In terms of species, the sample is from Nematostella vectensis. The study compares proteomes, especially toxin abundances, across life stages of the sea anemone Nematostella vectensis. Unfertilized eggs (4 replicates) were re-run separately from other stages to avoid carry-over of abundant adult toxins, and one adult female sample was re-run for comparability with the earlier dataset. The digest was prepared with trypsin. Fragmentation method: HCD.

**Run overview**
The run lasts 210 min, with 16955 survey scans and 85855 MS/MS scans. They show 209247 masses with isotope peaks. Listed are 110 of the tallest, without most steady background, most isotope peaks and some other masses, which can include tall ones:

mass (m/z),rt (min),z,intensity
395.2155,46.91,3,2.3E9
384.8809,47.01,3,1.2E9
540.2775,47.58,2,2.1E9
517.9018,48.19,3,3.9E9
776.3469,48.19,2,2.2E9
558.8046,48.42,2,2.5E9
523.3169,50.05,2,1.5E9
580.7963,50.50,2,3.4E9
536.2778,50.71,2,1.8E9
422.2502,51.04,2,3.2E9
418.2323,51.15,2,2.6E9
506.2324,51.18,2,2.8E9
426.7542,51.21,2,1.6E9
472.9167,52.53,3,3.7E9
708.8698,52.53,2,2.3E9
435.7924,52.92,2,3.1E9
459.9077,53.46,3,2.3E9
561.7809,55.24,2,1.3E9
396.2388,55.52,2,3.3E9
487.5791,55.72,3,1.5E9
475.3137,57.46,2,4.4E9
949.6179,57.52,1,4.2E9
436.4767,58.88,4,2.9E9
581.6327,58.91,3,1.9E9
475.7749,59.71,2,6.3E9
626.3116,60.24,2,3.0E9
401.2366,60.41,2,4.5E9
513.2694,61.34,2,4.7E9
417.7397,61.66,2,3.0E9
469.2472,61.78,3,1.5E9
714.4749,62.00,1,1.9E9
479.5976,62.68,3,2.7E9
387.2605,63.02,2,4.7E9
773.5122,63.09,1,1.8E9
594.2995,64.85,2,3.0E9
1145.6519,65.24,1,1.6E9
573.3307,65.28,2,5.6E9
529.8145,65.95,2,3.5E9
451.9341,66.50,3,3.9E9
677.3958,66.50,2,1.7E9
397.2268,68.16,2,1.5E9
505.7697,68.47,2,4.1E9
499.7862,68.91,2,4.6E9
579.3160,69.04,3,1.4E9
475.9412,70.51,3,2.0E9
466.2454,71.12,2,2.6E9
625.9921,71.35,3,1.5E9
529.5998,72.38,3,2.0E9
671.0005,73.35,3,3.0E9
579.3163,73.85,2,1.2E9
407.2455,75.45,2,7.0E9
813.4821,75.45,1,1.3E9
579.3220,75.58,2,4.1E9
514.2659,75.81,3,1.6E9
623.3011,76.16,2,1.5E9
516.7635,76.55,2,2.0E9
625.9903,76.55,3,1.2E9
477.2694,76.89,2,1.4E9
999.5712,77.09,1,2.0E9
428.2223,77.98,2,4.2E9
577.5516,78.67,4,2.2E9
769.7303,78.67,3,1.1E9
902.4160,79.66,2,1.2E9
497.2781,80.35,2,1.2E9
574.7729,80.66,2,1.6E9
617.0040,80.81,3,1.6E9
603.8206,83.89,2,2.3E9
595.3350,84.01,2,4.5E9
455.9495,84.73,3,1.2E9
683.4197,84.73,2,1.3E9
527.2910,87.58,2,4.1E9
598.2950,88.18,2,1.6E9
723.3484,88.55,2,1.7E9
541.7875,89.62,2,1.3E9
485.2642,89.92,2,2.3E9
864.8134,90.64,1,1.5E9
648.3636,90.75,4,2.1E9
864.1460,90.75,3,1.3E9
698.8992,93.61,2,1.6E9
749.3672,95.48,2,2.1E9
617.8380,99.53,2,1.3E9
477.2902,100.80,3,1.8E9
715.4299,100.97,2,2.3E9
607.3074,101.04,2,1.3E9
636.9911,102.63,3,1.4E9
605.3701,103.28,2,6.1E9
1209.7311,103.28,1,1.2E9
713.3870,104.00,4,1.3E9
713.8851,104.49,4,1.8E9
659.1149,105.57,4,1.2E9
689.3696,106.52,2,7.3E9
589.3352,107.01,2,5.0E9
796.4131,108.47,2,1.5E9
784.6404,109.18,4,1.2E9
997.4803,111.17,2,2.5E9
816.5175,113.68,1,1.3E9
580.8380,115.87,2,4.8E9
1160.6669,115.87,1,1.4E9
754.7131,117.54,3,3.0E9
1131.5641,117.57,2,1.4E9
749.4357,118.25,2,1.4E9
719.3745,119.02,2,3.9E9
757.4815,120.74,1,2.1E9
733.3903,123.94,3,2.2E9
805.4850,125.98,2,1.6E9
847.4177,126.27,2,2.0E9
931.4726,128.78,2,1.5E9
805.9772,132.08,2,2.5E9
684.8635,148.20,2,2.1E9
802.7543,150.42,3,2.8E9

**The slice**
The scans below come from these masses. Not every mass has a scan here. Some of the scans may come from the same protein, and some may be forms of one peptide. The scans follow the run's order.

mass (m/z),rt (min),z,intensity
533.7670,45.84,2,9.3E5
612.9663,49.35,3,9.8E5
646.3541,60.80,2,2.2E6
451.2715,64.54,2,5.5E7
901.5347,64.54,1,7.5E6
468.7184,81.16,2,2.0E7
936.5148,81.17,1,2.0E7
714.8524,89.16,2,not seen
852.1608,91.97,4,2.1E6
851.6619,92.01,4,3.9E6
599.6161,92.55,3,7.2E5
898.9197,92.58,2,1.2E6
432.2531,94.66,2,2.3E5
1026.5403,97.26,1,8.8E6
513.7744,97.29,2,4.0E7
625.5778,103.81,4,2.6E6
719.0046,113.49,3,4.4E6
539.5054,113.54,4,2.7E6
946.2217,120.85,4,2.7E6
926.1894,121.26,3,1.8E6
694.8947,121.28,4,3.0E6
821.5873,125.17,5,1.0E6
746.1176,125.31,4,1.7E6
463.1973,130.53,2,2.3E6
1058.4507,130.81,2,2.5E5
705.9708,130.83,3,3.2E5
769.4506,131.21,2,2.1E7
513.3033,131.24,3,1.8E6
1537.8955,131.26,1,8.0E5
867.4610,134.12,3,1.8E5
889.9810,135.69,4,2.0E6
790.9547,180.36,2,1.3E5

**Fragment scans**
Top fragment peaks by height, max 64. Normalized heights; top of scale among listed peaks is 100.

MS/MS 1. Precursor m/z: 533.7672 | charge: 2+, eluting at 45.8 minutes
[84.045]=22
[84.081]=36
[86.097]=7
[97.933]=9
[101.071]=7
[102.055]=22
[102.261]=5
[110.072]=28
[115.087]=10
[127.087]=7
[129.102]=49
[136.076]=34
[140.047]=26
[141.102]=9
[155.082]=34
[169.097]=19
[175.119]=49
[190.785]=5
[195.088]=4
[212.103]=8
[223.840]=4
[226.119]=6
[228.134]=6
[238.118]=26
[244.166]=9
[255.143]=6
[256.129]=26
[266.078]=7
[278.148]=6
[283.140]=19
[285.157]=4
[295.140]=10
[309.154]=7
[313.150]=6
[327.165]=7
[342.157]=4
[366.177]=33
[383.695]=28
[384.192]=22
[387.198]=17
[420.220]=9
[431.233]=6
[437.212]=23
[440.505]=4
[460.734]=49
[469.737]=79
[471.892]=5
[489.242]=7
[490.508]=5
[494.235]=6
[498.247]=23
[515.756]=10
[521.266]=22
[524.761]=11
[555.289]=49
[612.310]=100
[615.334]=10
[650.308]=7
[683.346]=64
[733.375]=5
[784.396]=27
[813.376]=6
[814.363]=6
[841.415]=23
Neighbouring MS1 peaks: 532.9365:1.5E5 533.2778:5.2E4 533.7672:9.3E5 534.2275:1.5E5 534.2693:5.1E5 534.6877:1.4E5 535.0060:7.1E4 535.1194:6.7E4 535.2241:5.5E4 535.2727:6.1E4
First choice: no peptide assigned
Part of the spectrum fits: LHGHVAPAYETGSTR (3+), giving 175.12 -> y1 | 420.22 -> y4 | 521.27 -> y5 | 615.33 -> b6 | 650.31 -> y6 | 813.38 -> y7

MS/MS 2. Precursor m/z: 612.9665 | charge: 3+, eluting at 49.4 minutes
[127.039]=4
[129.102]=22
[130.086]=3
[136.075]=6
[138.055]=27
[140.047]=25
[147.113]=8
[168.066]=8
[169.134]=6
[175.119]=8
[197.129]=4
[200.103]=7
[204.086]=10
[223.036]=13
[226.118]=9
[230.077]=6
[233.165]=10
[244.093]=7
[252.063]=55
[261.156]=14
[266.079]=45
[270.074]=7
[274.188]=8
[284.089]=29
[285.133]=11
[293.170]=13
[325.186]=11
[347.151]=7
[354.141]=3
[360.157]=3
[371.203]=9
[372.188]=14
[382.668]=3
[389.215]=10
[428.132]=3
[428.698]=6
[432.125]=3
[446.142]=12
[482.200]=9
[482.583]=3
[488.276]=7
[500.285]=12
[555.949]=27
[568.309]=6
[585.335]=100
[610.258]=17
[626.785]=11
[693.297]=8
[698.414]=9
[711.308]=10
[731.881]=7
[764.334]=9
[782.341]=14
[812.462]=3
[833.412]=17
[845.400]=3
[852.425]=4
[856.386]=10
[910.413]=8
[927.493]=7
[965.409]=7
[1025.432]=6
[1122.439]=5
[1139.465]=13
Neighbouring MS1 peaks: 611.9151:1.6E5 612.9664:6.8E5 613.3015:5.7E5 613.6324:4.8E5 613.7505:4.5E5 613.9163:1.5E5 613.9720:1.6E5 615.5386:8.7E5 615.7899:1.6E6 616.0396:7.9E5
First choice: DTHQQTAQDNLPVQNK (prob. 0.99)
Source protein: Protein phosphatase methylesterase 1 (NEMVEDRAFT_v1g185277, A7S3L3)
Annotated peaks: 147.11 -> y1 | 261.16 -> y2 | 389.22 -> y3 | 488.28 -> y4 | 585.34 -> y5 | 293.17 -> y5 2+ | 698.41 -> y6 | 812.46 -> y7 | 927.49 -> y8 | 354.14 -> b3 | 482.20 -> b4 | 610.26 -> b5 | 711.31 -> b6 | 782.34 -> b7 | 910.41 -> b8 | 1025.43 -> b9 | 1139.47 -> b10 | 626.79 -> b11 2+ | 129.10 -> y1-H2O | 130.09 -> y1-NH3 | 371.20 -> y3-H2O | 372.19 -> y3-NH3 | 568.31 -> y5-NH3 | 852.43 -> y15-H2O 2+ | 693.30 -> b6-H2O | 347.15 -> b6-H2O 2+ | 764.33 -> b7-H2O | 382.67 -> b7-H2O 2+ | 1122.44 -> b10-NH3 | 169.13 -> int PV-CO | 197.13 -> int PV | 200.10 -> int AQ | 230.08 -> int DN | 244.09 -> int QD | 325.19 -> int NLP

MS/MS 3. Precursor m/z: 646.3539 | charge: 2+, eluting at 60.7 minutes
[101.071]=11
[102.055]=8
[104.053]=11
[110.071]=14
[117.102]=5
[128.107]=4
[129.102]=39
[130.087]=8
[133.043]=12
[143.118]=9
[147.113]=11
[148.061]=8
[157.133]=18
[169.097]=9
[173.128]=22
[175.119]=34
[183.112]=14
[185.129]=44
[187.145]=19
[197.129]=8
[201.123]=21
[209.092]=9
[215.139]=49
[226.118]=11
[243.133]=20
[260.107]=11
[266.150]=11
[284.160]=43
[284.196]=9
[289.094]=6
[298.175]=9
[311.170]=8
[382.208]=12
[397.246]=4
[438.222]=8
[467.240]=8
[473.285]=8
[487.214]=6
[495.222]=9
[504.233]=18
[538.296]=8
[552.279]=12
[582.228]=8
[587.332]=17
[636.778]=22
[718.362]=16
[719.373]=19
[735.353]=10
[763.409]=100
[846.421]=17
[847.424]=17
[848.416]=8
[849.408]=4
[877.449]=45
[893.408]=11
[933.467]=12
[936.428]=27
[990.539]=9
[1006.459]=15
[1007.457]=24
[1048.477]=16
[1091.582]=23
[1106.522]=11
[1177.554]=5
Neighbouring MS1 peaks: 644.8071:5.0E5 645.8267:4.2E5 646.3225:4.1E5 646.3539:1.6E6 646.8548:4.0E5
First choice: VTTLNPQYTVR (prob. 0.99)
Source protein: Luciferin 4-monooxygenase (NEMVEDRAFT_v1g180632, A7RPW4)
Annotated peaks: 175.12 -> y1 | 538.30 -> y4 | 763.41 -> y6 | 382.21 -> y6 2+ | 877.45 -> y7 | 990.54 -> y8 | 1091.58 -> y9 | 201.12 -> b2 | 183.11 -> b2-H2O | 284.16 -> b3-H2O | 397.25 -> b4-H2O | 173.13 -> a2 | 101.07 -> Imm-Q

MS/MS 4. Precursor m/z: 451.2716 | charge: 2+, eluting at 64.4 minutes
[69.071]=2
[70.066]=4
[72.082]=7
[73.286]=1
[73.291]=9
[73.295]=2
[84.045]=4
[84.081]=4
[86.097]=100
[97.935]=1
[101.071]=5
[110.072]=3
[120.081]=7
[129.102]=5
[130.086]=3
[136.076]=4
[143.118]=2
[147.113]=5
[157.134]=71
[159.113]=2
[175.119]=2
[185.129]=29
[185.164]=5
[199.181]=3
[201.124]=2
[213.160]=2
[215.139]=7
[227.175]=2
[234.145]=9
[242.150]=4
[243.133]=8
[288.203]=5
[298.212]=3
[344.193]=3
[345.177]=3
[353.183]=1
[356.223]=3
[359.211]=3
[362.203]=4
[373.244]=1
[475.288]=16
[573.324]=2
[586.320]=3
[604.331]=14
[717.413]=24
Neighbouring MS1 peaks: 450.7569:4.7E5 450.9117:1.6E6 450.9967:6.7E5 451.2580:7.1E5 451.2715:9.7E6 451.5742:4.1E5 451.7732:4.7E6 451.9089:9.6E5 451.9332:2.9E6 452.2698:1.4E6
First choice: ALLELQSK (prob. 0.99)
Source protein: 40S ribosomal protein S25 (NEMVEDRAFT_v1g190935, A7SKY1)
Annotated peaks: 147.11 -> y1 | 234.15 -> y2 | 362.20 -> y3 | 475.29 -> y4 | 604.33 -> y5 | 717.41 -> y6 | 359.21 -> y6 2+ | 185.13 -> b2 | 298.21 -> b3 | 129.10 -> y1-H2O | 130.09 -> y1-NH3 | 344.19 -> y3-H2O | 345.18 -> y3-NH3 | 586.32 -> y5-H2O | 157.13 -> a2 | 199.18 -> int LL-CO | 215.14 -> int LE-CO | 227.18 -> int LL | 242.15 -> int LQ | 243.13 -> int LE | 84.05 -> Imm-E-H2O | 84.08 -> Imm-K-NH3 | 86.10 -> Imm-L/I | 101.07 -> Imm-Q

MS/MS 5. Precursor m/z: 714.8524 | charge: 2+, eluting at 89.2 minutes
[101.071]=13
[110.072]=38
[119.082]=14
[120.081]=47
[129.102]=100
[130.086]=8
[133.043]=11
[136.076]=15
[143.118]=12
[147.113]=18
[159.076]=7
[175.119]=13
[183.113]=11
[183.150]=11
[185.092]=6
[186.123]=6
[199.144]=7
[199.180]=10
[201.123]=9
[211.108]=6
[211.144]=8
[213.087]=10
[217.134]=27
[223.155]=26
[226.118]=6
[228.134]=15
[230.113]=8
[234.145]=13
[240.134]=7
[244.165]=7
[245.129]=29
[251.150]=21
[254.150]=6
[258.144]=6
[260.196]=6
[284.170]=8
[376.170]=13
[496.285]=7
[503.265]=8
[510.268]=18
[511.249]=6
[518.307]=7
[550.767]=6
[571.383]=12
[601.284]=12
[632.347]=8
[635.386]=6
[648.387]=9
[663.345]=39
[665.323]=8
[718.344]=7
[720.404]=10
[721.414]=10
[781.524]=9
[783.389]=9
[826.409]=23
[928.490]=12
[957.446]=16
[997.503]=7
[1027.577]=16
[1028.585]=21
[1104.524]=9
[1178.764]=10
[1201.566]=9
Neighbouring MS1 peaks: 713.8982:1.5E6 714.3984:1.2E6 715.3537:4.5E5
First choice: INPFMYPYQQK (prob. 0.99)
Source protein: Cholesterol 24-hydroxylase (NEMVEDRAFT_v1g101105, A7S1P0)
Annotated peaks: 147.11 -> y1 | 663.35 -> y5 | 826.41 -> y6 | 957.45 -> y7 | 1104.52 -> y8 | 1201.57 -> y9 | 601.28 -> y9 2+ | 228.13 -> b2 | 129.10 -> y1-H2O | 130.09 -> y1-NH3 | 258.14 -> y2-NH3 | 211.11 -> b2-NH3 | 376.17 -> int PFM | 101.07 -> Imm-Q | 120.08 -> Imm-F | 136.08 -> Imm-Y

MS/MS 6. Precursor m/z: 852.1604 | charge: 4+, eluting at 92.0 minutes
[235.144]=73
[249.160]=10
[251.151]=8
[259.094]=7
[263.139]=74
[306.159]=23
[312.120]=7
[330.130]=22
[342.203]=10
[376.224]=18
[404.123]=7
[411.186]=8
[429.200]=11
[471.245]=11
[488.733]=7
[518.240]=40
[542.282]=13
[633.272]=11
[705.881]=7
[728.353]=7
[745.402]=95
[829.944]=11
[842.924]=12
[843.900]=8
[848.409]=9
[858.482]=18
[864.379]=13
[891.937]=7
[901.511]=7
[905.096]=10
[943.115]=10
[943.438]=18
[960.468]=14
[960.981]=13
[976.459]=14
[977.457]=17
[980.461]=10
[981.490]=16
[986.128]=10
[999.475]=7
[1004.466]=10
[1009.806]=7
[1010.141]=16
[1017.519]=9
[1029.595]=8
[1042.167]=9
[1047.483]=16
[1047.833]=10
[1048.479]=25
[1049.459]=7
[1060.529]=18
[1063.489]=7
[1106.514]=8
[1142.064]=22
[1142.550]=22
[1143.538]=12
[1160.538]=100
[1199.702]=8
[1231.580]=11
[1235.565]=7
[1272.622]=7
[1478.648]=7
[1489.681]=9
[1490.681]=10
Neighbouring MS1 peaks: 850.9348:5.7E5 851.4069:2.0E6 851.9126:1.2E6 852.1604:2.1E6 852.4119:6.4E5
First choice: VYLAEN[Deamidated]GNC[Carbamidomethyl]VYSLHDQETLNSHLPVTC[Carbamidomethyl]LR at M+2 (prob. 0.50); alternatively VYLAENGNC[Carbamidomethyl]VYSLHDQETLNSHLPVTC[Carbamidomethyl]LR at M+3 (prob. 0.30); alternatively VYLAENGN[Deamidated]C[Carbamidomethyl]VYSLHDQETLNSHLPVTC[Carbamidomethyl]LR at M+2 (prob. 0.10)
Source protein: Anaphase-promoting complex subunit 4-like WD40 domain-containing protein (NEMVEDRAFT_v1g94579, A7RV80)
Annotated peaks, assuming the first: 745.40 -> y6 | 858.48 -> y7 | 705.88 -> y12 2+ | 891.94 -> y15 2+ | 960.47 -> y16 2+ | 1060.53 -> y18 2+ | 1142.06 -> y19 2+ | 905.10 -> y23 3+ | 943.44 -> y24 3+ | 1010.14 -> y26 3+ | 1047.83 -> y27 3+ | 263.14 -> b2 | 376.22 -> b3 | 986.13 -> b26 3+ | 235.14 -> a2 | 429.20 -> int LAEN[Deamidated]

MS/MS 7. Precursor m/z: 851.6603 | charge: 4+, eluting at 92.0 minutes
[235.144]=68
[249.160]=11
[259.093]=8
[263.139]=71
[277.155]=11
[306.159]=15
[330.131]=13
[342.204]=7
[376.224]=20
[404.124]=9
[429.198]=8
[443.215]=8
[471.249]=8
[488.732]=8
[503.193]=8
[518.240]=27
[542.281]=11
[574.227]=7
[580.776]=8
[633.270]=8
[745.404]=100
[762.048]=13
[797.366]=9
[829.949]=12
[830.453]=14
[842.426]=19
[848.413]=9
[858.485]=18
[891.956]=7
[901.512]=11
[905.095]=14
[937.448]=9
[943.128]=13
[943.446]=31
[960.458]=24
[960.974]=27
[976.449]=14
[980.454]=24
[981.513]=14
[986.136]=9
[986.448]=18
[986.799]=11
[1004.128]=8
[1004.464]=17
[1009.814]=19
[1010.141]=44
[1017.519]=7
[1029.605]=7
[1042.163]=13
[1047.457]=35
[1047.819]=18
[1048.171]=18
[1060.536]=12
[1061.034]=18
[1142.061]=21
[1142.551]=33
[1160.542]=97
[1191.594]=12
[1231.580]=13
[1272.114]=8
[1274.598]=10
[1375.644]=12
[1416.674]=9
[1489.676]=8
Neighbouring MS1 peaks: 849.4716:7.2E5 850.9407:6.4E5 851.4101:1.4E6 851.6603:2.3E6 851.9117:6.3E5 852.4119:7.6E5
First choice: VYLAENGNC[Carbamidomethyl]VYSLHDQETLNSHLPVTC[Carbamidomethyl]LR at M+1 (prob. 0.65); alternatively VYLAEN[Deamidated]GNC[Carbamidomethyl]VYSLHDQETLNSHLPVTC[Carbamidomethyl]LR (prob. 0.15)
Source protein: Anaphase-promoting complex subunit 4-like WD40 domain-containing protein (NEMVEDRAFT_v1g94579, A7RV80)
Annotated peaks, assuming the first: 745.40 -> y6 | 858.49 -> y7 | 891.96 -> y15 2+ | 960.46 -> y16 2+ | 1060.54 -> y18 2+ | 1142.06 -> y19 2+ | 1191.59 -> y20 2+ | 905.10 -> y23 3+ | 943.13 -> y24 3+ | 986.14 -> y25 3+ | 1009.81 -> y26 3+ | 263.14 -> b2 | 376.22 -> b3 | 1047.46 -> b18 2+ | 235.14 -> a2 | 1010.14 -> y26 3+ isotope | 1061.03 -> y18 2+ isotope

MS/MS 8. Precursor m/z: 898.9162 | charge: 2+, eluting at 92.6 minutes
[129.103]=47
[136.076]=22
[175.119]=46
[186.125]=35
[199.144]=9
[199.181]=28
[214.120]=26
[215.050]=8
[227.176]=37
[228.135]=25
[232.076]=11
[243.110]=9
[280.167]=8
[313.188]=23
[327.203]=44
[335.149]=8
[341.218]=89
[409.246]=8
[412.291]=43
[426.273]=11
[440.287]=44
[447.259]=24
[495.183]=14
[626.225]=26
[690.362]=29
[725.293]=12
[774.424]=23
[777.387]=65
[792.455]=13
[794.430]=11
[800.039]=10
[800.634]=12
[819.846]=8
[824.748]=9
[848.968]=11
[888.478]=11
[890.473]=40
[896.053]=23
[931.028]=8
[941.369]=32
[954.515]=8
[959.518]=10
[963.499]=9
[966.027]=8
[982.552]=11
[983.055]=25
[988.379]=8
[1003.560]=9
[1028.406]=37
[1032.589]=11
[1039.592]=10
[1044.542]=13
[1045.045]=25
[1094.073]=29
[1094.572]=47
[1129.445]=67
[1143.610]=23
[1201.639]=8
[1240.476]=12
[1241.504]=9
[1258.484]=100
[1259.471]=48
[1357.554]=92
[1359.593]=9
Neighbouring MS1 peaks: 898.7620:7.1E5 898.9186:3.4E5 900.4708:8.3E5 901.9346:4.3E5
First choice: ILNVVETSSEVMC[Carbamidomethyl]C[Carbamidomethyl]R (prob. 0.90)
Source protein: Anaphase-promoting complex subunit 4-like WD40 domain-containing protein (NEMVEDRAFT_v1g94579, A7RV80)
Annotated peaks: 175.12 -> y1 | 335.15 -> y2 | 495.18 -> y3 | 626.23 -> y4 | 725.29 -> y5 | 941.37 -> y7 | 1028.41 -> y8 | 1129.45 -> y9 | 1258.48 -> y10 | 1357.55 -> y11 | 227.18 -> b2 | 341.22 -> b3 | 440.29 -> b4 | 1240.48 -> y10-H2O | 199.18 -> a2 | 412.29 -> a4 | 186.13 -> int NV-CO | 199.14 -> int VV | 214.12 -> int NV | 228.14 -> int LN | 313.19 -> int NVV | 327.20 -> int LNV | 426.27 -> int LNVV

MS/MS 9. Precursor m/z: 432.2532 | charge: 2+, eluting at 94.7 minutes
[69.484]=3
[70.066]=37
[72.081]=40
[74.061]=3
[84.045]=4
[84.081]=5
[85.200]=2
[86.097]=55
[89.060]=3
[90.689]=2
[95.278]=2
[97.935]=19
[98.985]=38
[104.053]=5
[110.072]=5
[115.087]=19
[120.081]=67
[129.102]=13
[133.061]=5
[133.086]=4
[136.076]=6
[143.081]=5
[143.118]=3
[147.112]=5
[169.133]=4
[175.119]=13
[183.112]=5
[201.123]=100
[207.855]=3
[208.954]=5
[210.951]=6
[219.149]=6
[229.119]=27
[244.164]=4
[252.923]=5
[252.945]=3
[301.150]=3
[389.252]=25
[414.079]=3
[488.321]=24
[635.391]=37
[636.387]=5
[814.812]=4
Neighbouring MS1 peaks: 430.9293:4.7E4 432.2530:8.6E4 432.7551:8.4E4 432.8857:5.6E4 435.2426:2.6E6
First choice: DLFVTLR (prob. 0.45)
Source protein: Nudix hydrolase domain-containing protein (NEMVEDRAFT_v1g80173, A7RFF7), if the peptide is right
Annotated peaks: 175.12 -> y1 | 389.25 -> y3 | 488.32 -> y4 | 635.39 -> y5 | 229.12 -> b2 | 201.12 -> a2 | 72.08 -> Imm-V | 74.06 -> Imm-T | 86.10 -> Imm-L/I | 120.08 -> Imm-F

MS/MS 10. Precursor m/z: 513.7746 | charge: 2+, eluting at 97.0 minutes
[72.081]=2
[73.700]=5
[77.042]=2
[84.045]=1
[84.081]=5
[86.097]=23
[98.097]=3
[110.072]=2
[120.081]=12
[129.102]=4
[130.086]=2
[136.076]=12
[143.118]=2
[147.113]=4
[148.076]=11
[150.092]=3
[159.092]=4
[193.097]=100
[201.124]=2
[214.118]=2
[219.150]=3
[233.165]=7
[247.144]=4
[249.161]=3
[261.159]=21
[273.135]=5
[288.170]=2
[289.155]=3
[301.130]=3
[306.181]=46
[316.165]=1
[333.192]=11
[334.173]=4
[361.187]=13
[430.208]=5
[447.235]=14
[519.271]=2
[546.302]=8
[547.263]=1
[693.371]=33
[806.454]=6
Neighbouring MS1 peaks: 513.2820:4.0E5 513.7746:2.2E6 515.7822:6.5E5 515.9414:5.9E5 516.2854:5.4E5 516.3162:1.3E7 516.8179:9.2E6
First choice: FLREFGEK at M+1 (prob. 0.95)
Source protein: Cholesterol 24-hydroxylase (NEMVEDRAFT_v1g101105, A7S1P0)
Annotated peaks: 147.11 -> y1 | 261.16 -> b2 | 546.30 -> b4 | 693.37 -> b5 | 129.10 -> y1-H2O | 130.09 -> y1-NH3 | 233.17 -> a2 | 84.05 -> Imm-E-H2O | 84.08 -> Imm-K-NH3 | 86.10 -> Imm-L/I | 120.08 -> Imm-F

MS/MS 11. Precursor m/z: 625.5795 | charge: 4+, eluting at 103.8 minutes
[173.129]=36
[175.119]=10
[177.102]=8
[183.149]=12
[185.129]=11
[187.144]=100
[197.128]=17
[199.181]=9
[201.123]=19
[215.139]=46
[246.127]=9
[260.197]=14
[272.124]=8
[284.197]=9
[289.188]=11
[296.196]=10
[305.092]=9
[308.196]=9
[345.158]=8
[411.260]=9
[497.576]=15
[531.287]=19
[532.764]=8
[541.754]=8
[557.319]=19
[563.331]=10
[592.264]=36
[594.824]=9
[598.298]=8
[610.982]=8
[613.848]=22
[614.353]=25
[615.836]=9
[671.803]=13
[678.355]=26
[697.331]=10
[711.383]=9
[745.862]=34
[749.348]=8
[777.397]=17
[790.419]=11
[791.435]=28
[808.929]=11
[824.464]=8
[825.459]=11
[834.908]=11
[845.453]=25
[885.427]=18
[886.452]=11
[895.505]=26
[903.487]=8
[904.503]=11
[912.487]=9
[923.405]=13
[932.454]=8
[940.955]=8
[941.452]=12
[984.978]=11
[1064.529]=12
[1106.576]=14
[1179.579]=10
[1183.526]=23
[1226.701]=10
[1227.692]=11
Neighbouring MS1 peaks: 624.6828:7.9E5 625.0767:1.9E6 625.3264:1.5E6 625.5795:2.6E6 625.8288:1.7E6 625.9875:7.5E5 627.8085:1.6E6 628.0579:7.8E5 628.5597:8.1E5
First choice: TLITVAQTDGNYLGHSWHEILK at M+3 (prob. 0.90)
Source protein: SEC7 domain-containing protein (NEMVEDRAFT_v1g102625, A7S350)
Annotated peaks: 260.20 -> y2 | 187.14 -> y3 2+ | 825.46 -> y6 | 912.49 -> y7 | 1106.58 -> y9 | 777.40 -> y13 2+ | 834.91 -> y14 2+ | 885.43 -> y15 2+ | 984.98 -> y17 2+ | 215.14 -> b2 | 940.96 -> y16-NH3 2+ | 197.13 -> b2-H2O | 411.26 -> b4-H2O | 941.45 -> y16-NH3 2+ isotope

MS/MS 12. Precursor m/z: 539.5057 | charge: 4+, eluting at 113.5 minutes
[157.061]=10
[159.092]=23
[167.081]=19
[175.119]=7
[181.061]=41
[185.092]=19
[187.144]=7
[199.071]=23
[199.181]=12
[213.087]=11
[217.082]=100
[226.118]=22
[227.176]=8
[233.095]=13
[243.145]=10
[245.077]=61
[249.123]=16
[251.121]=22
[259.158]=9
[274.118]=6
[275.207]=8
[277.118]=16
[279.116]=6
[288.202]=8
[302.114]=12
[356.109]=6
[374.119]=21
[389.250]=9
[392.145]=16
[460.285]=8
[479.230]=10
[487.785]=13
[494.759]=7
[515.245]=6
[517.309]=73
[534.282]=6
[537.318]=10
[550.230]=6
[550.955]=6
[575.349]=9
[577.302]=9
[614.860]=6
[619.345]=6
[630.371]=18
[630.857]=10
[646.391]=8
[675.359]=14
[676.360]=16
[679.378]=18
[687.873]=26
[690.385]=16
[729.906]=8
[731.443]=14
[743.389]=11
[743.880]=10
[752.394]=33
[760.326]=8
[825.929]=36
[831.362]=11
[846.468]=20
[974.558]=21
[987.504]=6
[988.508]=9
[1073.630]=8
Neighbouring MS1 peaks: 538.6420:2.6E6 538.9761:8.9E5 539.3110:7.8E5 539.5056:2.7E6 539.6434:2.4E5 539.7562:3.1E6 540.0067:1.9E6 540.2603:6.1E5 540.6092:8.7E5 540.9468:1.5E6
First choice: DEEMFEDWVKDTIGANKK (prob. 0.99)
Source protein: Barrier-to-autointegration factor-like protein (NEMVEDRAFT_v1g167466, A7S7R7)
Annotated peaks: 275.21 -> y2 | 389.25 -> y3 | 460.29 -> y4 | 517.31 -> y5 | 259.16 -> y5 2+ | 731.44 -> y7 | 846.47 -> y8 | 974.56 -> y9 | 487.79 -> y9 2+ | 1073.63 -> y10 | 537.32 -> y10 2+ | 687.87 -> y12 2+ | 752.39 -> y13 2+ | 825.93 -> y14 2+ | 550.96 -> y14 3+ | 245.08 -> b2 | 374.12 -> b3 | 743.39 -> y13-H2O 2+ | 743.88 -> y13-NH3 2+ | 356.11 -> b3-H2O | 217.08 -> a2 | 243.15 -> int NK | 249.12 -> int FE-CO | 251.12 -> int MF-CO | 274.12 -> int DW-CO | 277.12 -> int FE | 279.12 -> int MF | 302.11 -> int DW | 392.15 -> int FED | 159.09 -> Imm-W

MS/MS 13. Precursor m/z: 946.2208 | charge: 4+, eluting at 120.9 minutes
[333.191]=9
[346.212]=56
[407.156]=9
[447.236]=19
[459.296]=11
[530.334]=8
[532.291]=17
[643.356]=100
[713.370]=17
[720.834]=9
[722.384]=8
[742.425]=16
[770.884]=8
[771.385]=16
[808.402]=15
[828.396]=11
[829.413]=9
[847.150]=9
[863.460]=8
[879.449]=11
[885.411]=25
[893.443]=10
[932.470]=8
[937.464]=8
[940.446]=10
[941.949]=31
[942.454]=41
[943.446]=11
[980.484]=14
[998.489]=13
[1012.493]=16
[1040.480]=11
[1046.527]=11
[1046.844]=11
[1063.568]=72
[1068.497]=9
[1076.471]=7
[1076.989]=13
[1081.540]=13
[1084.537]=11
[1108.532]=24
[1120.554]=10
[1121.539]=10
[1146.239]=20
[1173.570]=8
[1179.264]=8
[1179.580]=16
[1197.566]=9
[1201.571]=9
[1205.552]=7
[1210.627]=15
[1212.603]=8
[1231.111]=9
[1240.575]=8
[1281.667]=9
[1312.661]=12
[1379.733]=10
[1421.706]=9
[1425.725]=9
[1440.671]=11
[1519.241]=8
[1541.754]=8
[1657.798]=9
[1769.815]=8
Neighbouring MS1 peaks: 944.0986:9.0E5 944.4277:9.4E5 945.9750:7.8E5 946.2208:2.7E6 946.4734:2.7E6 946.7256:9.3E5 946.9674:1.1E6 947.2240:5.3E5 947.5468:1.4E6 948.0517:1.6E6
First choice: VFVLADTPGHQTLYDQILNDDGSAFPSHVPVNWK at M+1 (prob. 0.99)
Source protein: Luciferin 4-monooxygenase (NEMVEDRAFT_v1g180632, A7RPW4)
Annotated peaks: 333.19 -> y2 | 447.24 -> y3 | 643.36 -> y5 | 742.43 -> y6 | 1063.57 -> y9 | 532.29 -> y9 2+ | 1210.63 -> y10 | 1281.67 -> y11 | 1425.73 -> y13 | 713.37 -> y13 2+ | 770.88 -> y14 2+ | 828.40 -> y15 2+ | 1769.82 -> y16 | 885.41 -> y16 2+ | 941.95 -> y17 2+ | 998.49 -> y18 2+ | 1201.57 -> y21 2+ | 1012.49 -> y27 3+ | 346.21 -> b3 | 459.30 -> b4 | 530.33 -> b5 | 1379.73 -> b13 | 829.41 -> b15 2+ | 893.44 -> b16 2+ | 1046.84 -> b29 3+ | 407.16 -> int YDQ | 771.39 -> y14 2+ isotope | 942.45 -> y17 2+ isotope

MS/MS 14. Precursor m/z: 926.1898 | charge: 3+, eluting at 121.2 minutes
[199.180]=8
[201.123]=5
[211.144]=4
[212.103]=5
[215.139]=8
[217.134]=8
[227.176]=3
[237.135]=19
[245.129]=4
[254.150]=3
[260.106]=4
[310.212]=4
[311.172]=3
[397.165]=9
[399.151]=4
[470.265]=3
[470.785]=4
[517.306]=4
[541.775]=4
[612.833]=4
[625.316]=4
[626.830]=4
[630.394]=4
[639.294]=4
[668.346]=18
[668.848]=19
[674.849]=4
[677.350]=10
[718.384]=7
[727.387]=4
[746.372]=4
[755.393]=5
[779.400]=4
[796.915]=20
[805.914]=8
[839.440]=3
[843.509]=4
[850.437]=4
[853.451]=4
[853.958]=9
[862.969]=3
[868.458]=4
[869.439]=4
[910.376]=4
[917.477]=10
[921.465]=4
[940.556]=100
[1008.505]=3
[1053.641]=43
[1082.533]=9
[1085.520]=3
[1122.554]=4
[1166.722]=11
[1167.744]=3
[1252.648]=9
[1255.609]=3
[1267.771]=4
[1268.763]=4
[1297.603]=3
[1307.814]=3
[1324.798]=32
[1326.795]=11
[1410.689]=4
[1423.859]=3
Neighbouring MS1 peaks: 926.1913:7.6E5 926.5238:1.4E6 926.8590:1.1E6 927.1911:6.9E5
First choice: VHC[Carbamidomethyl]KPFVVDGITVGTILPNVLTQIR (prob. 0.99)
Source protein: Nudix hydrolase domain-containing protein (NEMVEDRAFT_v1g80173, A7RFF7)
Annotated peaks: 517.31 -> y4 | 630.39 -> y5 | 843.51 -> y7 | 940.56 -> y8 | 470.79 -> y8 2+ | 1053.64 -> y9 | 1166.72 -> y10 | 1267.77 -> y11 | 1324.80 -> y12 | 1423.86 -> y13 | 237.14 -> b2 | 397.17 -> b3 | 868.46 -> b7 | 1082.53 -> b9 | 541.78 -> b9 2+ | 1252.65 -> b11 | 626.83 -> b11 2+ | 677.35 -> b12 2+ | 755.39 -> b14 2+ | 805.91 -> b15 2+ | 850.44 -> b7-H2O | 1122.55 -> b10-NH3 | 668.35 -> b12-H2O 2+ | 668.85 -> b12-NH3 2+ | 718.38 -> b13-NH3 2+ | 796.92 -> b15-H2O 2+ | 853.45 -> b16-H2O 2+ | 853.96 -> b16-NH3 2+ | 199.18 -> int IL-CO | 201.12 -> int TV | 211.14 -> int LP | 212.10 -> int PN | 215.14 -> int IT | 217.13 -> int PF-CO | 227.18 -> int IL | 245.13 -> int PF | 311.17 -> int PNV

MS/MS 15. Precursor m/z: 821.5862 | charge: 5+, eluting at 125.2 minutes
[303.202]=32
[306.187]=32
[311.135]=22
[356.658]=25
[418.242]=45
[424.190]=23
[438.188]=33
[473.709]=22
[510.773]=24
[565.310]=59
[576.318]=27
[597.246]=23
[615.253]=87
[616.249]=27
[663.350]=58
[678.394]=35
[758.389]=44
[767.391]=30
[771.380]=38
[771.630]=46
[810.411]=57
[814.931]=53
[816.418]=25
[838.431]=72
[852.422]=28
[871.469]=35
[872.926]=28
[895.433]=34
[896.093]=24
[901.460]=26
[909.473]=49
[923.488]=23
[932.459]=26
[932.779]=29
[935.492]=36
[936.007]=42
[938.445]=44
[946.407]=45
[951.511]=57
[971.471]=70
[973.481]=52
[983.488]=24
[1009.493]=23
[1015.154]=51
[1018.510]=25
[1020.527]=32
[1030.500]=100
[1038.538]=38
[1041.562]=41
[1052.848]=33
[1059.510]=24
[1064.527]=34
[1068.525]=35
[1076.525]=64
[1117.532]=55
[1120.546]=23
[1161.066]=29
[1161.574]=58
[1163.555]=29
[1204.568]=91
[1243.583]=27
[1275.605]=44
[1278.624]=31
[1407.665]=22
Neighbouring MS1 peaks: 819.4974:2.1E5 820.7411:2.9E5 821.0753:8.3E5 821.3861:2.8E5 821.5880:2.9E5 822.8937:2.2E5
First choice: QSGMPNPYAIMVEEAYGLDKMEFLQGHDN[Deamidated]EQIYRK at M+1 (prob. 0.40); alternatively QSGMPNPYAIMVEEAYGLDKMEFLQGHDNEQ[Deamidated]IYRK at M+1 (prob. 0.10); alternatively QSGMPNPYAIMVEEAYGLDKMEFLQ[Deamidated]GHDNEQIYRK at M+1 (prob. 0.10)
Source protein: Importin subunit alpha (NEMVEDRAFT_v1g169201, A7SD78), if the peptide is right
Annotated peaks, assuming the first: 951.51 -> y7 | 1076.53 -> y17 2+ | 1161.57 -> y19 2+ | 1278.62 -> y21 2+ | 1407.67 -> y23 2+ | 1163.56 -> y29 3+ | 615.25 -> b6 | 946.41 -> b9 | 1059.51 -> b10 | 1243.58 -> y10-NH3 | 597.25 -> b6-H2O

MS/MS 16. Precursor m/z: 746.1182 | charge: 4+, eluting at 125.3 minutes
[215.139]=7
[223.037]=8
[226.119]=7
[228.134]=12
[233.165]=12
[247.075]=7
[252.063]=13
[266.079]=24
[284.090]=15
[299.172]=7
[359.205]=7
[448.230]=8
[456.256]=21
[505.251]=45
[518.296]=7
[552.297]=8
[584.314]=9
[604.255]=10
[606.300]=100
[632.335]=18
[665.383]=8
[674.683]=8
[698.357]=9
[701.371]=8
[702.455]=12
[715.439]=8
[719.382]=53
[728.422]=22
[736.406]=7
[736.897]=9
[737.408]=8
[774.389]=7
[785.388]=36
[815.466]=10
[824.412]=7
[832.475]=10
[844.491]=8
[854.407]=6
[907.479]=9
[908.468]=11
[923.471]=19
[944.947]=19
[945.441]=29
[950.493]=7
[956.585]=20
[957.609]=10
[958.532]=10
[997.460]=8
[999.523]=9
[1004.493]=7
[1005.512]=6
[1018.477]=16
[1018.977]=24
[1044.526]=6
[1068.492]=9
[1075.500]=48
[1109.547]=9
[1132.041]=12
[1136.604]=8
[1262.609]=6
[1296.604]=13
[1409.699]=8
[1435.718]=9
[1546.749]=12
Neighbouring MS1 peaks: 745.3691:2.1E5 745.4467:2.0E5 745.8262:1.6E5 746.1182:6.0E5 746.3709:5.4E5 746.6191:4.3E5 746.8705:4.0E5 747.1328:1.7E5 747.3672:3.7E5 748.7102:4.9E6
First choice: IFGPHIC[Carbamidomethyl]GDALDIHPMNFNILTGSWR (prob. 0.99)
Source protein: Anaphase-promoting complex subunit 4-like WD40 domain-containing protein (NEMVEDRAFT_v1g94579, A7RV80)
Annotated peaks: 448.23 -> y3 | 505.25 -> y4 | 606.30 -> y5 | 719.38 -> y6 | 832.48 -> y7 | 1435.72 -> y12 | 552.30 -> b5 | 665.38 -> b6 | 997.46 -> b9 | 1068.49 -> b10 | 1296.60 -> b12 | 1409.70 -> b13 | 1546.75 -> b14 | 944.95 -> b17 2+ | 1018.48 -> b18 2+ | 1075.50 -> b19 2+ | 1132.04 -> b20 2+ | 701.37 -> y6-H2O | 233.17 -> a2 | 215.14 -> int LT | 228.13 -> int NI | 604.26 -> int PMNFN | 945.44 -> b17 2+ isotope | 1018.98 -> b18 2+ isotope

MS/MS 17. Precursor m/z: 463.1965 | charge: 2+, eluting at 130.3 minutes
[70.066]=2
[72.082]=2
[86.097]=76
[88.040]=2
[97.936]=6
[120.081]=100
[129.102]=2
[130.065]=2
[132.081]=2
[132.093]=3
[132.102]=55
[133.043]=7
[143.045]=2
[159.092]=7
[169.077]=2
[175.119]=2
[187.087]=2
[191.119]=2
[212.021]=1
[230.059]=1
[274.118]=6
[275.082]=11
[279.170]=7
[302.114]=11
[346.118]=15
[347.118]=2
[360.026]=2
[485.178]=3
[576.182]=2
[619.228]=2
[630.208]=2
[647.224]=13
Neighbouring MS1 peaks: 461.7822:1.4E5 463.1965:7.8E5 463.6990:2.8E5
First choice: DWC[Carbamidomethyl]NAFL (prob. 0.95)
Source protein: Barrier-to-autointegration factor-like protein (NEMVEDRAFT_v1g167466, A7S7R7)
Annotated peaks: 132.10 -> y1 | 279.17 -> y2 | 302.11 -> b2 | 576.18 -> b4 | 647.22 -> b5 | 88.04 -> a1 | 274.12 -> a2 | 619.23 -> a5 | 275.08 -> int C[Carbamidomethyl]N | 346.12 -> int C[Carbamidomethyl]NA | 347.12 -> int WC[Carbamidomethyl] | 86.10 -> Imm-L/I | 120.08 -> Imm-F | 133.04 -> Imm-C(cam) | 159.09 -> Imm-W

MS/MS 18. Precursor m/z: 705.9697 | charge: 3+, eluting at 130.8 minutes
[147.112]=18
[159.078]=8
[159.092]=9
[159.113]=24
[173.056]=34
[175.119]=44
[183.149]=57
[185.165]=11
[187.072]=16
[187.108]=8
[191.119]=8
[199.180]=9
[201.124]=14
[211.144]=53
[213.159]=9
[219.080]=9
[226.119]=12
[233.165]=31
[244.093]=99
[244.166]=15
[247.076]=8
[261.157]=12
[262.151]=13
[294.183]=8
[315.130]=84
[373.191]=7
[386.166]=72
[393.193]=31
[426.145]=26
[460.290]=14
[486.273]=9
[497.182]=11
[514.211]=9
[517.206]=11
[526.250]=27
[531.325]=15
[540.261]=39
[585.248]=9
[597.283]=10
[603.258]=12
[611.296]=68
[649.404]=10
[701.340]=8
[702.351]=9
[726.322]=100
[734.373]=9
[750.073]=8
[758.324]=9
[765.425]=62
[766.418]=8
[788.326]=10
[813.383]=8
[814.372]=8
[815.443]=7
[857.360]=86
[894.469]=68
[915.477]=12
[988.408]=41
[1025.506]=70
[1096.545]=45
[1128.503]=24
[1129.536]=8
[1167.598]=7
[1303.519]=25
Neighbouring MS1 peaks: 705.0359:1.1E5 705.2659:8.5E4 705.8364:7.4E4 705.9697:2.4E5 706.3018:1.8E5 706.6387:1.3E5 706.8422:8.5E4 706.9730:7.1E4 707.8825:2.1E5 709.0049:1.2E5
First choice: SVGC[Carbamidomethyl]GAAPLGEEMMDAFMSR (prob. 0.99)
Source protein: Luciferin 4-monooxygenase (NEMVEDRAFT_v1g180632, A7RPW4)
Annotated peaks: 175.12 -> y1 | 262.15 -> y2 | 393.19 -> y3 | 540.26 -> y4 | 611.30 -> y5 | 726.32 -> y6 | 857.36 -> y7 | 988.41 -> y8 | 1303.52 -> y11 | 187.11 -> b2 | 603.26 -> b7 | 813.38 -> b9 | 1128.50 -> b12 | 226.12 -> b3-H2O | 514.21 -> b6-H2O | 585.25 -> b7-H2O | 159.11 -> a2 | 526.25 -> int PLGEE

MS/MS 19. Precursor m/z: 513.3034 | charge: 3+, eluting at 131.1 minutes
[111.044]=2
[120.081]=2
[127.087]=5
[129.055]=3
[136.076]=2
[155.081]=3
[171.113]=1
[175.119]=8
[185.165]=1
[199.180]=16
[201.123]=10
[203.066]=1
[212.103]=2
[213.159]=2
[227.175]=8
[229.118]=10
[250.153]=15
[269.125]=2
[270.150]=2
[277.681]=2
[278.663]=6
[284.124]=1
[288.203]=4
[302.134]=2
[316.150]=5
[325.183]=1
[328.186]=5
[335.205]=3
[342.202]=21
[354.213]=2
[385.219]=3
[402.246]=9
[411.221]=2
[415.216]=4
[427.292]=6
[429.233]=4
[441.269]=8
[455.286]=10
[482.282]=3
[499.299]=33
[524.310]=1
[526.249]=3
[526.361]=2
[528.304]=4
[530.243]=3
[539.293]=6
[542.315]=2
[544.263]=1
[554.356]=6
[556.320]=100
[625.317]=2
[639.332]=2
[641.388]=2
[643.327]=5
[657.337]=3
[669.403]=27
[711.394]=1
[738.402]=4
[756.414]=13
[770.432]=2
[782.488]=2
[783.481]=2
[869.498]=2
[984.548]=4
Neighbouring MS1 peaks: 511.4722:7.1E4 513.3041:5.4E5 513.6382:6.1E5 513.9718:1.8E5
First choice: ILDIVSDLIGPNIR (prob. 0.99)
Source protein: Phytanoyl-CoA dioxygenase (NEMVEDRAFT_v1g238707, A7RJA0)
Annotated peaks: 175.12 -> y1 | 288.20 -> y2 | 402.25 -> y3 | 499.30 -> y4 | 250.15 -> y4 2+ | 556.32 -> y5 | 278.66 -> y5 2+ | 669.40 -> y6 | 335.21 -> y6 2+ | 782.49 -> y7 | 984.55 -> y9 | 542.32 -> y10 2+ | 227.18 -> b2 | 342.20 -> b3 | 455.29 -> b4 | 554.36 -> b5 | 641.39 -> b6 | 756.41 -> b7 | 869.50 -> b8 | 385.22 -> y3-NH3 | 539.29 -> y5-NH3 | 270.15 -> y5-NH3 2+ | 738.40 -> b7-H2O | 199.18 -> a2 | 427.29 -> a4 | 526.36 -> a5 | 127.09 -> int GP-CO | 155.08 -> int GP | 171.11 -> int IG | 185.17 -> int IV-CO | 201.12 -> int LD-CO | 203.07 -> int SD | 212.10 -> int PN | 213.16 -> int IV | 229.12 -> int LD | 269.13 -> int GPN | 284.12 -> int VSD-H2O | 302.13 -> int VSD | 316.15 -> int SDL | 328.19 -> int DIV | 415.22 -> int DIVS | 429.23 -> int SDLI | 441.27 -> int LDIV

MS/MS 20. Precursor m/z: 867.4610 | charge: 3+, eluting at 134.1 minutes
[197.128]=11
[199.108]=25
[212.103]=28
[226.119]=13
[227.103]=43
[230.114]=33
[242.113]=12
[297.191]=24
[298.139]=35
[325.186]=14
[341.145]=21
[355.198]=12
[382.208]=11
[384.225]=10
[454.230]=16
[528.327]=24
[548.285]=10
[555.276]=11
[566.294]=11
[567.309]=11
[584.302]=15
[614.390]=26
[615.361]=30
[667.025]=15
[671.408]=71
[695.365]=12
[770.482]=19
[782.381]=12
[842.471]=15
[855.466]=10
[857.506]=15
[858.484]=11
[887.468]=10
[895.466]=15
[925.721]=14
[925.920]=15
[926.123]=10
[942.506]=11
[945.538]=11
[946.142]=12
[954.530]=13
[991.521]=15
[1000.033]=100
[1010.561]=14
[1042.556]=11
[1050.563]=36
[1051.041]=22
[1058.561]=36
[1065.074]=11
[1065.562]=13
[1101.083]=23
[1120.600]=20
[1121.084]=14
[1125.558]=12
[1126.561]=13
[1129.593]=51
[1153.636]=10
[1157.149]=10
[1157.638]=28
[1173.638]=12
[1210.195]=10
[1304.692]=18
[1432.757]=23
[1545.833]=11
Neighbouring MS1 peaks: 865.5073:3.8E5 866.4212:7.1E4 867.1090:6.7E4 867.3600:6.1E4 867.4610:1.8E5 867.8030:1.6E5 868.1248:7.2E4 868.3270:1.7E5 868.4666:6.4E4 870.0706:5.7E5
First choice: AGTLGTTPQDIIQFVSENISPQKR (prob. 0.99)
Source protein: Luciferin 4-monooxygenase (NEMVEDRAFT_v1g180632, A7RPW4)
Annotated peaks: 528.33 -> y4 | 615.36 -> y5 | 842.47 -> y7 | 1058.56 -> y9 | 1157.64 -> y10 | 1304.69 -> y11 | 1432.76 -> y12 | 1545.83 -> y13 | 887.47 -> y15 2+ | 1000.03 -> y17 2+ | 1050.56 -> y18 2+ | 1101.08 -> y19 2+ | 1129.59 -> y20 2+ | 230.11 -> b3 | 942.51 -> y16-H2O 2+ | 991.52 -> y17-NH3 2+ | 1120.60 -> y20-H2O 2+ | 1121.08 -> y20-NH3 2+ | 212.10 -> b3-H2O | 325.19 -> b4-H2O | 382.21 -> b5-H2O | 584.30 -> b7-H2O | 199.11 -> int TP | 226.12 -> int PQ | 341.15 -> int PQD | 454.23 -> int PQDI

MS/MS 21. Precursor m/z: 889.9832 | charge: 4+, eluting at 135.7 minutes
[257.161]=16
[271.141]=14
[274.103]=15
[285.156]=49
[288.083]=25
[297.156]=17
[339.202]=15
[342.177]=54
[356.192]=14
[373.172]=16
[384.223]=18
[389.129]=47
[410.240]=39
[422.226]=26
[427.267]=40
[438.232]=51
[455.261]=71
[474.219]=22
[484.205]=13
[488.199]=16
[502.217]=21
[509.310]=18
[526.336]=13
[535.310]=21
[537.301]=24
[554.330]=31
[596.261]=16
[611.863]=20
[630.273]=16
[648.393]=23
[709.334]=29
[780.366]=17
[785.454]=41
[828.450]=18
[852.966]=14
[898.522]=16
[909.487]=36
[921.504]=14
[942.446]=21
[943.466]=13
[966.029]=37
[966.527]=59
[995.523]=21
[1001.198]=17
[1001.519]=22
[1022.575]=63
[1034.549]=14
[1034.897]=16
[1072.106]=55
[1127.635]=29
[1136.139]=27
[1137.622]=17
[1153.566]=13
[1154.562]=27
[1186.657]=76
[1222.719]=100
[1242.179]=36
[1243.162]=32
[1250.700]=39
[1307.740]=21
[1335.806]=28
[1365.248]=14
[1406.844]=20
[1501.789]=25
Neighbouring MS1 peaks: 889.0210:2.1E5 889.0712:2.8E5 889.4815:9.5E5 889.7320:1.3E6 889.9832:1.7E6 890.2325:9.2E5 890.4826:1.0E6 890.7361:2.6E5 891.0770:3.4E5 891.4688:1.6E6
First choice: AVGNIVTGDDIQTQVILNC[Carbamidomethyl]HALPNLLHLLSSTK at M+2 (prob. 0.98)
Source protein: Importin subunit alpha (NEMVEDRAFT_v1g169201, A7SD78)
Annotated peaks: 422.23 -> y4 | 535.31 -> y5 | 648.39 -> y6 | 785.45 -> y7 | 1222.72 -> y11 | 611.86 -> y11 2+ | 1335.81 -> y12 | 1406.84 -> y13 | 909.49 -> y16 2+ | 966.03 -> y17 2+ | 1022.58 -> y18 2+ | 1072.11 -> y19 2+ | 1136.14 -> y20 2+ | 1186.66 -> y21 2+ | 1250.70 -> y22 2+ | 1001.20 -> y27 3+ | 342.18 -> b4 | 455.26 -> b5 | 554.33 -> b6 | 942.45 -> b10 | 384.22 -> y7-H2O 2+ | 1127.64 -> y20-NH3 2+ | 1242.18 -> y22-NH3 2+ | 438.23 -> b5-NH3 | 537.30 -> b6-NH3 | 1501.79 -> b28-H2O 2+ | 427.27 -> a5 | 526.34 -> a6 | 271.14 -> int VGN | 274.10 -> int TGD | 285.16 -> int GNI | 288.08 -> int GDD | 373.17 -> int VTGD | 389.13 -> int TGDD | 966.53 -> y17 2+ isotope

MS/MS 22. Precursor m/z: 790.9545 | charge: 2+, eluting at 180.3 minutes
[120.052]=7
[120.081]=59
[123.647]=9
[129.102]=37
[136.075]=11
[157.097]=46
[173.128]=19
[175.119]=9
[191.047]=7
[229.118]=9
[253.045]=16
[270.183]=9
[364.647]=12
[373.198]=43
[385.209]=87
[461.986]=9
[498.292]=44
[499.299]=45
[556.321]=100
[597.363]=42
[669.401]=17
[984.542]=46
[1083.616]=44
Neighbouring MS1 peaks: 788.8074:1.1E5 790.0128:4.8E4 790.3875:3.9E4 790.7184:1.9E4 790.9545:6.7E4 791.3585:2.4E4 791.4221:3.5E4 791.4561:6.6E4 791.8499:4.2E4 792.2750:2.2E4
Compared with scan 19, the neutral mass is about 43.01 Da heavier. The peaks in common include that scan's y1, y4, y5, y6 and y9. Shifted by that mass: that scan's b2 to 270.18, b3 to 385.21, b4 to 498.29, b5 to 597.36.
First choice: [Carbamyl]-ILDIVSDLIGPNIR (prob. 0.90)
Source protein: Phytanoyl-CoA dioxygenase (NEMVEDRAFT_v1g238707, A7RJA0)
Annotated peaks: 175.12 -> y1 | 499.30 -> y4 | 556.32 -> y5 | 669.40 -> y6 | 984.54 -> y9 | 1083.62 -> y10 | 157.10 -> b1 | 270.18 -> b2 | 385.21 -> b3 | 498.29 -> b4 | 597.36 -> b5 | 129.10 -> a1 | 229.12 -> int LD

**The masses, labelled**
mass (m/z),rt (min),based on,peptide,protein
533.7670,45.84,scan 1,not assigned,-
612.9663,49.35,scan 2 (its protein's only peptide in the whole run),DTHQQTAQDNLPVQNK,Protein phosphatase methylesterase 1 (A7S3L3) (rests on one peptide)
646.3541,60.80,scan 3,VTTLNPQYTVR,Luciferin 4-monooxygenase (A7RPW4)
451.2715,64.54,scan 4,ALLELQSK,40S ribosomal protein S25 (A7SKY1)
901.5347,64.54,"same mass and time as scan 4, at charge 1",ALLELQSK,40S ribosomal protein S25 (A7SKY1)
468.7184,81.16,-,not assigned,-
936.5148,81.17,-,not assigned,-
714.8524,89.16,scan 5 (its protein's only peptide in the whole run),INPFMYPYQQK,Cholesterol 24-hydroxylase (A7S1P0) (rests on one peptide)
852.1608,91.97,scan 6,VYLAEN[Deamidated]GNC[Carbamidomethyl]VYSLHDQETLNSHLPVTC[Carbamidomethyl]LR at M+2 (uncertain),Anaphase-promoting complex subunit 4-like WD40 domain-containing protein (A7RV80)
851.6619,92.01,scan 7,VYLAENGNC[Carbamidomethyl]VYSLHDQETLNSHLPVTC[Carbamidomethyl]LR at M+1 (uncertain),Anaphase-promoting complex subunit 4-like WD40 domain-containing protein (A7RV80)
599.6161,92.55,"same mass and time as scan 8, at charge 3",ILNVVETSSEVMC[Carbamidomethyl]C[Carbamidomethyl]R,Anaphase-promoting complex subunit 4-like WD40 domain-containing protein (A7RV80)
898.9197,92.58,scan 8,ILNVVETSSEVMC[Carbamidomethyl]C[Carbamidomethyl]R,Anaphase-promoting complex subunit 4-like WD40 domain-containing protein (A7RV80)
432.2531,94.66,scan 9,DLFVTLR (only a guess),"Nudix hydrolase domain-containing protein (A7RFF7), if the peptide is right"
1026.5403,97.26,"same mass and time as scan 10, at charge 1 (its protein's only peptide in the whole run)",FLREFGEK at M+1,Cholesterol 24-hydroxylase (A7S1P0) (rests on one peptide)
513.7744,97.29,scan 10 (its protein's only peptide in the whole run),FLREFGEK at M+1,Cholesterol 24-hydroxylase (A7S1P0) (rests on one peptide)
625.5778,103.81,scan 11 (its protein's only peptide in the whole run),TLITVAQTDGNYLGHSWHEILK at M+3,SEC7 domain-containing protein (A7S350) (rests on one peptide)
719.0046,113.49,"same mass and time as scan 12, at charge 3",DEEMFEDWVKDTIGANKK,Barrier-to-autointegration factor-like protein (A7S7R7)
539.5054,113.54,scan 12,DEEMFEDWVKDTIGANKK,Barrier-to-autointegration factor-like protein (A7S7R7)
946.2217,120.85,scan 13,VFVLADTPGHQTLYDQILNDDGSAFPSHVPVNWK at M+1,Luciferin 4-monooxygenase (A7RPW4)
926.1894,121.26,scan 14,VHC[Carbamidomethyl]KPFVVDGITVGTILPNVLTQIR,Nudix hydrolase domain-containing protein (A7RFF7)
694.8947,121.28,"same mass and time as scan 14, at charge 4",VHC[Carbamidomethyl]KPFVVDGITVGTILPNVLTQIR,Nudix hydrolase domain-containing protein (A7RFF7)
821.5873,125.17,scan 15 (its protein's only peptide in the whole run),QSGMPNPYAIMVEEAYGLDKMEFLQGHDN[Deamidated]EQIYRK at M+1 (only a guess),"Importin subunit alpha (A7SD78), if the peptide is right (rests on one peptide)"
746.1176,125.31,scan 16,IFGPHIC[Carbamidomethyl]GDALDIHPMNFNILTGSWR,Anaphase-promoting complex subunit 4-like WD40 domain-containing protein (A7RV80)
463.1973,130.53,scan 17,DWC[Carbamidomethyl]NAFL,Barrier-to-autointegration factor-like protein (A7S7R7)
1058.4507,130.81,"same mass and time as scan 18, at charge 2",SVGC[Carbamidomethyl]GAAPLGEEMMDAFMSR,Luciferin 4-monooxygenase (A7RPW4)
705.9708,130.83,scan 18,SVGC[Carbamidomethyl]GAAPLGEEMMDAFMSR,Luciferin 4-monooxygenase (A7RPW4)
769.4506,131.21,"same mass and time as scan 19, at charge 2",ILDIVSDLIGPNIR,Phytanoyl-CoA dioxygenase (A7RJA0)
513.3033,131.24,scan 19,ILDIVSDLIGPNIR,Phytanoyl-CoA dioxygenase (A7RJA0)
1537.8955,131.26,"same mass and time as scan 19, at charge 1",ILDIVSDLIGPNIR,Phytanoyl-CoA dioxygenase (A7RJA0)
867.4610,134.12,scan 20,AGTLGTTPQDIIQFVSENISPQKR,Luciferin 4-monooxygenase (A7RPW4)
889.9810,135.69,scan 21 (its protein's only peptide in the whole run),AVGNIVTGDDIQTQVILNC[Carbamidomethyl]HALPNLLHLLSSTK at M+2,Importin subunit alpha (A7SD78) (rests on one peptide)
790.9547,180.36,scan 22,[Carbamyl]-ILDIVSDLIGPNIR,Phytanoyl-CoA dioxygenase (A7RJA0)

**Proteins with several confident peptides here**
- Scans 3, 13, 18 and 20: 4 peptides of Luciferin 4-monooxygenase (NEMVEDRAFT_v1g180632, A7RPW4). These scans cover residues 97-107, 144-177, 304-323 and 481-504 of its 542 residues.
- Scans 5 and 10: 2 peptides of Cholesterol 24-hydroxylase (NEMVEDRAFT_v1g101105, A7S1P0). These scans cover residues 211-221 and 228-235 of its 472 residues.
- Scans 6, 7, 8 and 16: 3 peptides of Anaphase-promoting complex subunit 4-like WD40 domain-containing protein (NEMVEDRAFT_v1g94579, A7RV80). These scans cover residues 11-25, 44-72 and 204-229 of its 327 residues.
- Scans 12 and 17: 2 peptides of Barrier-to-autointegration factor-like protein (NEMVEDRAFT_v1g167466, A7S7R7). These scans cover residues 56-73 and 84-90 of its 90 residues.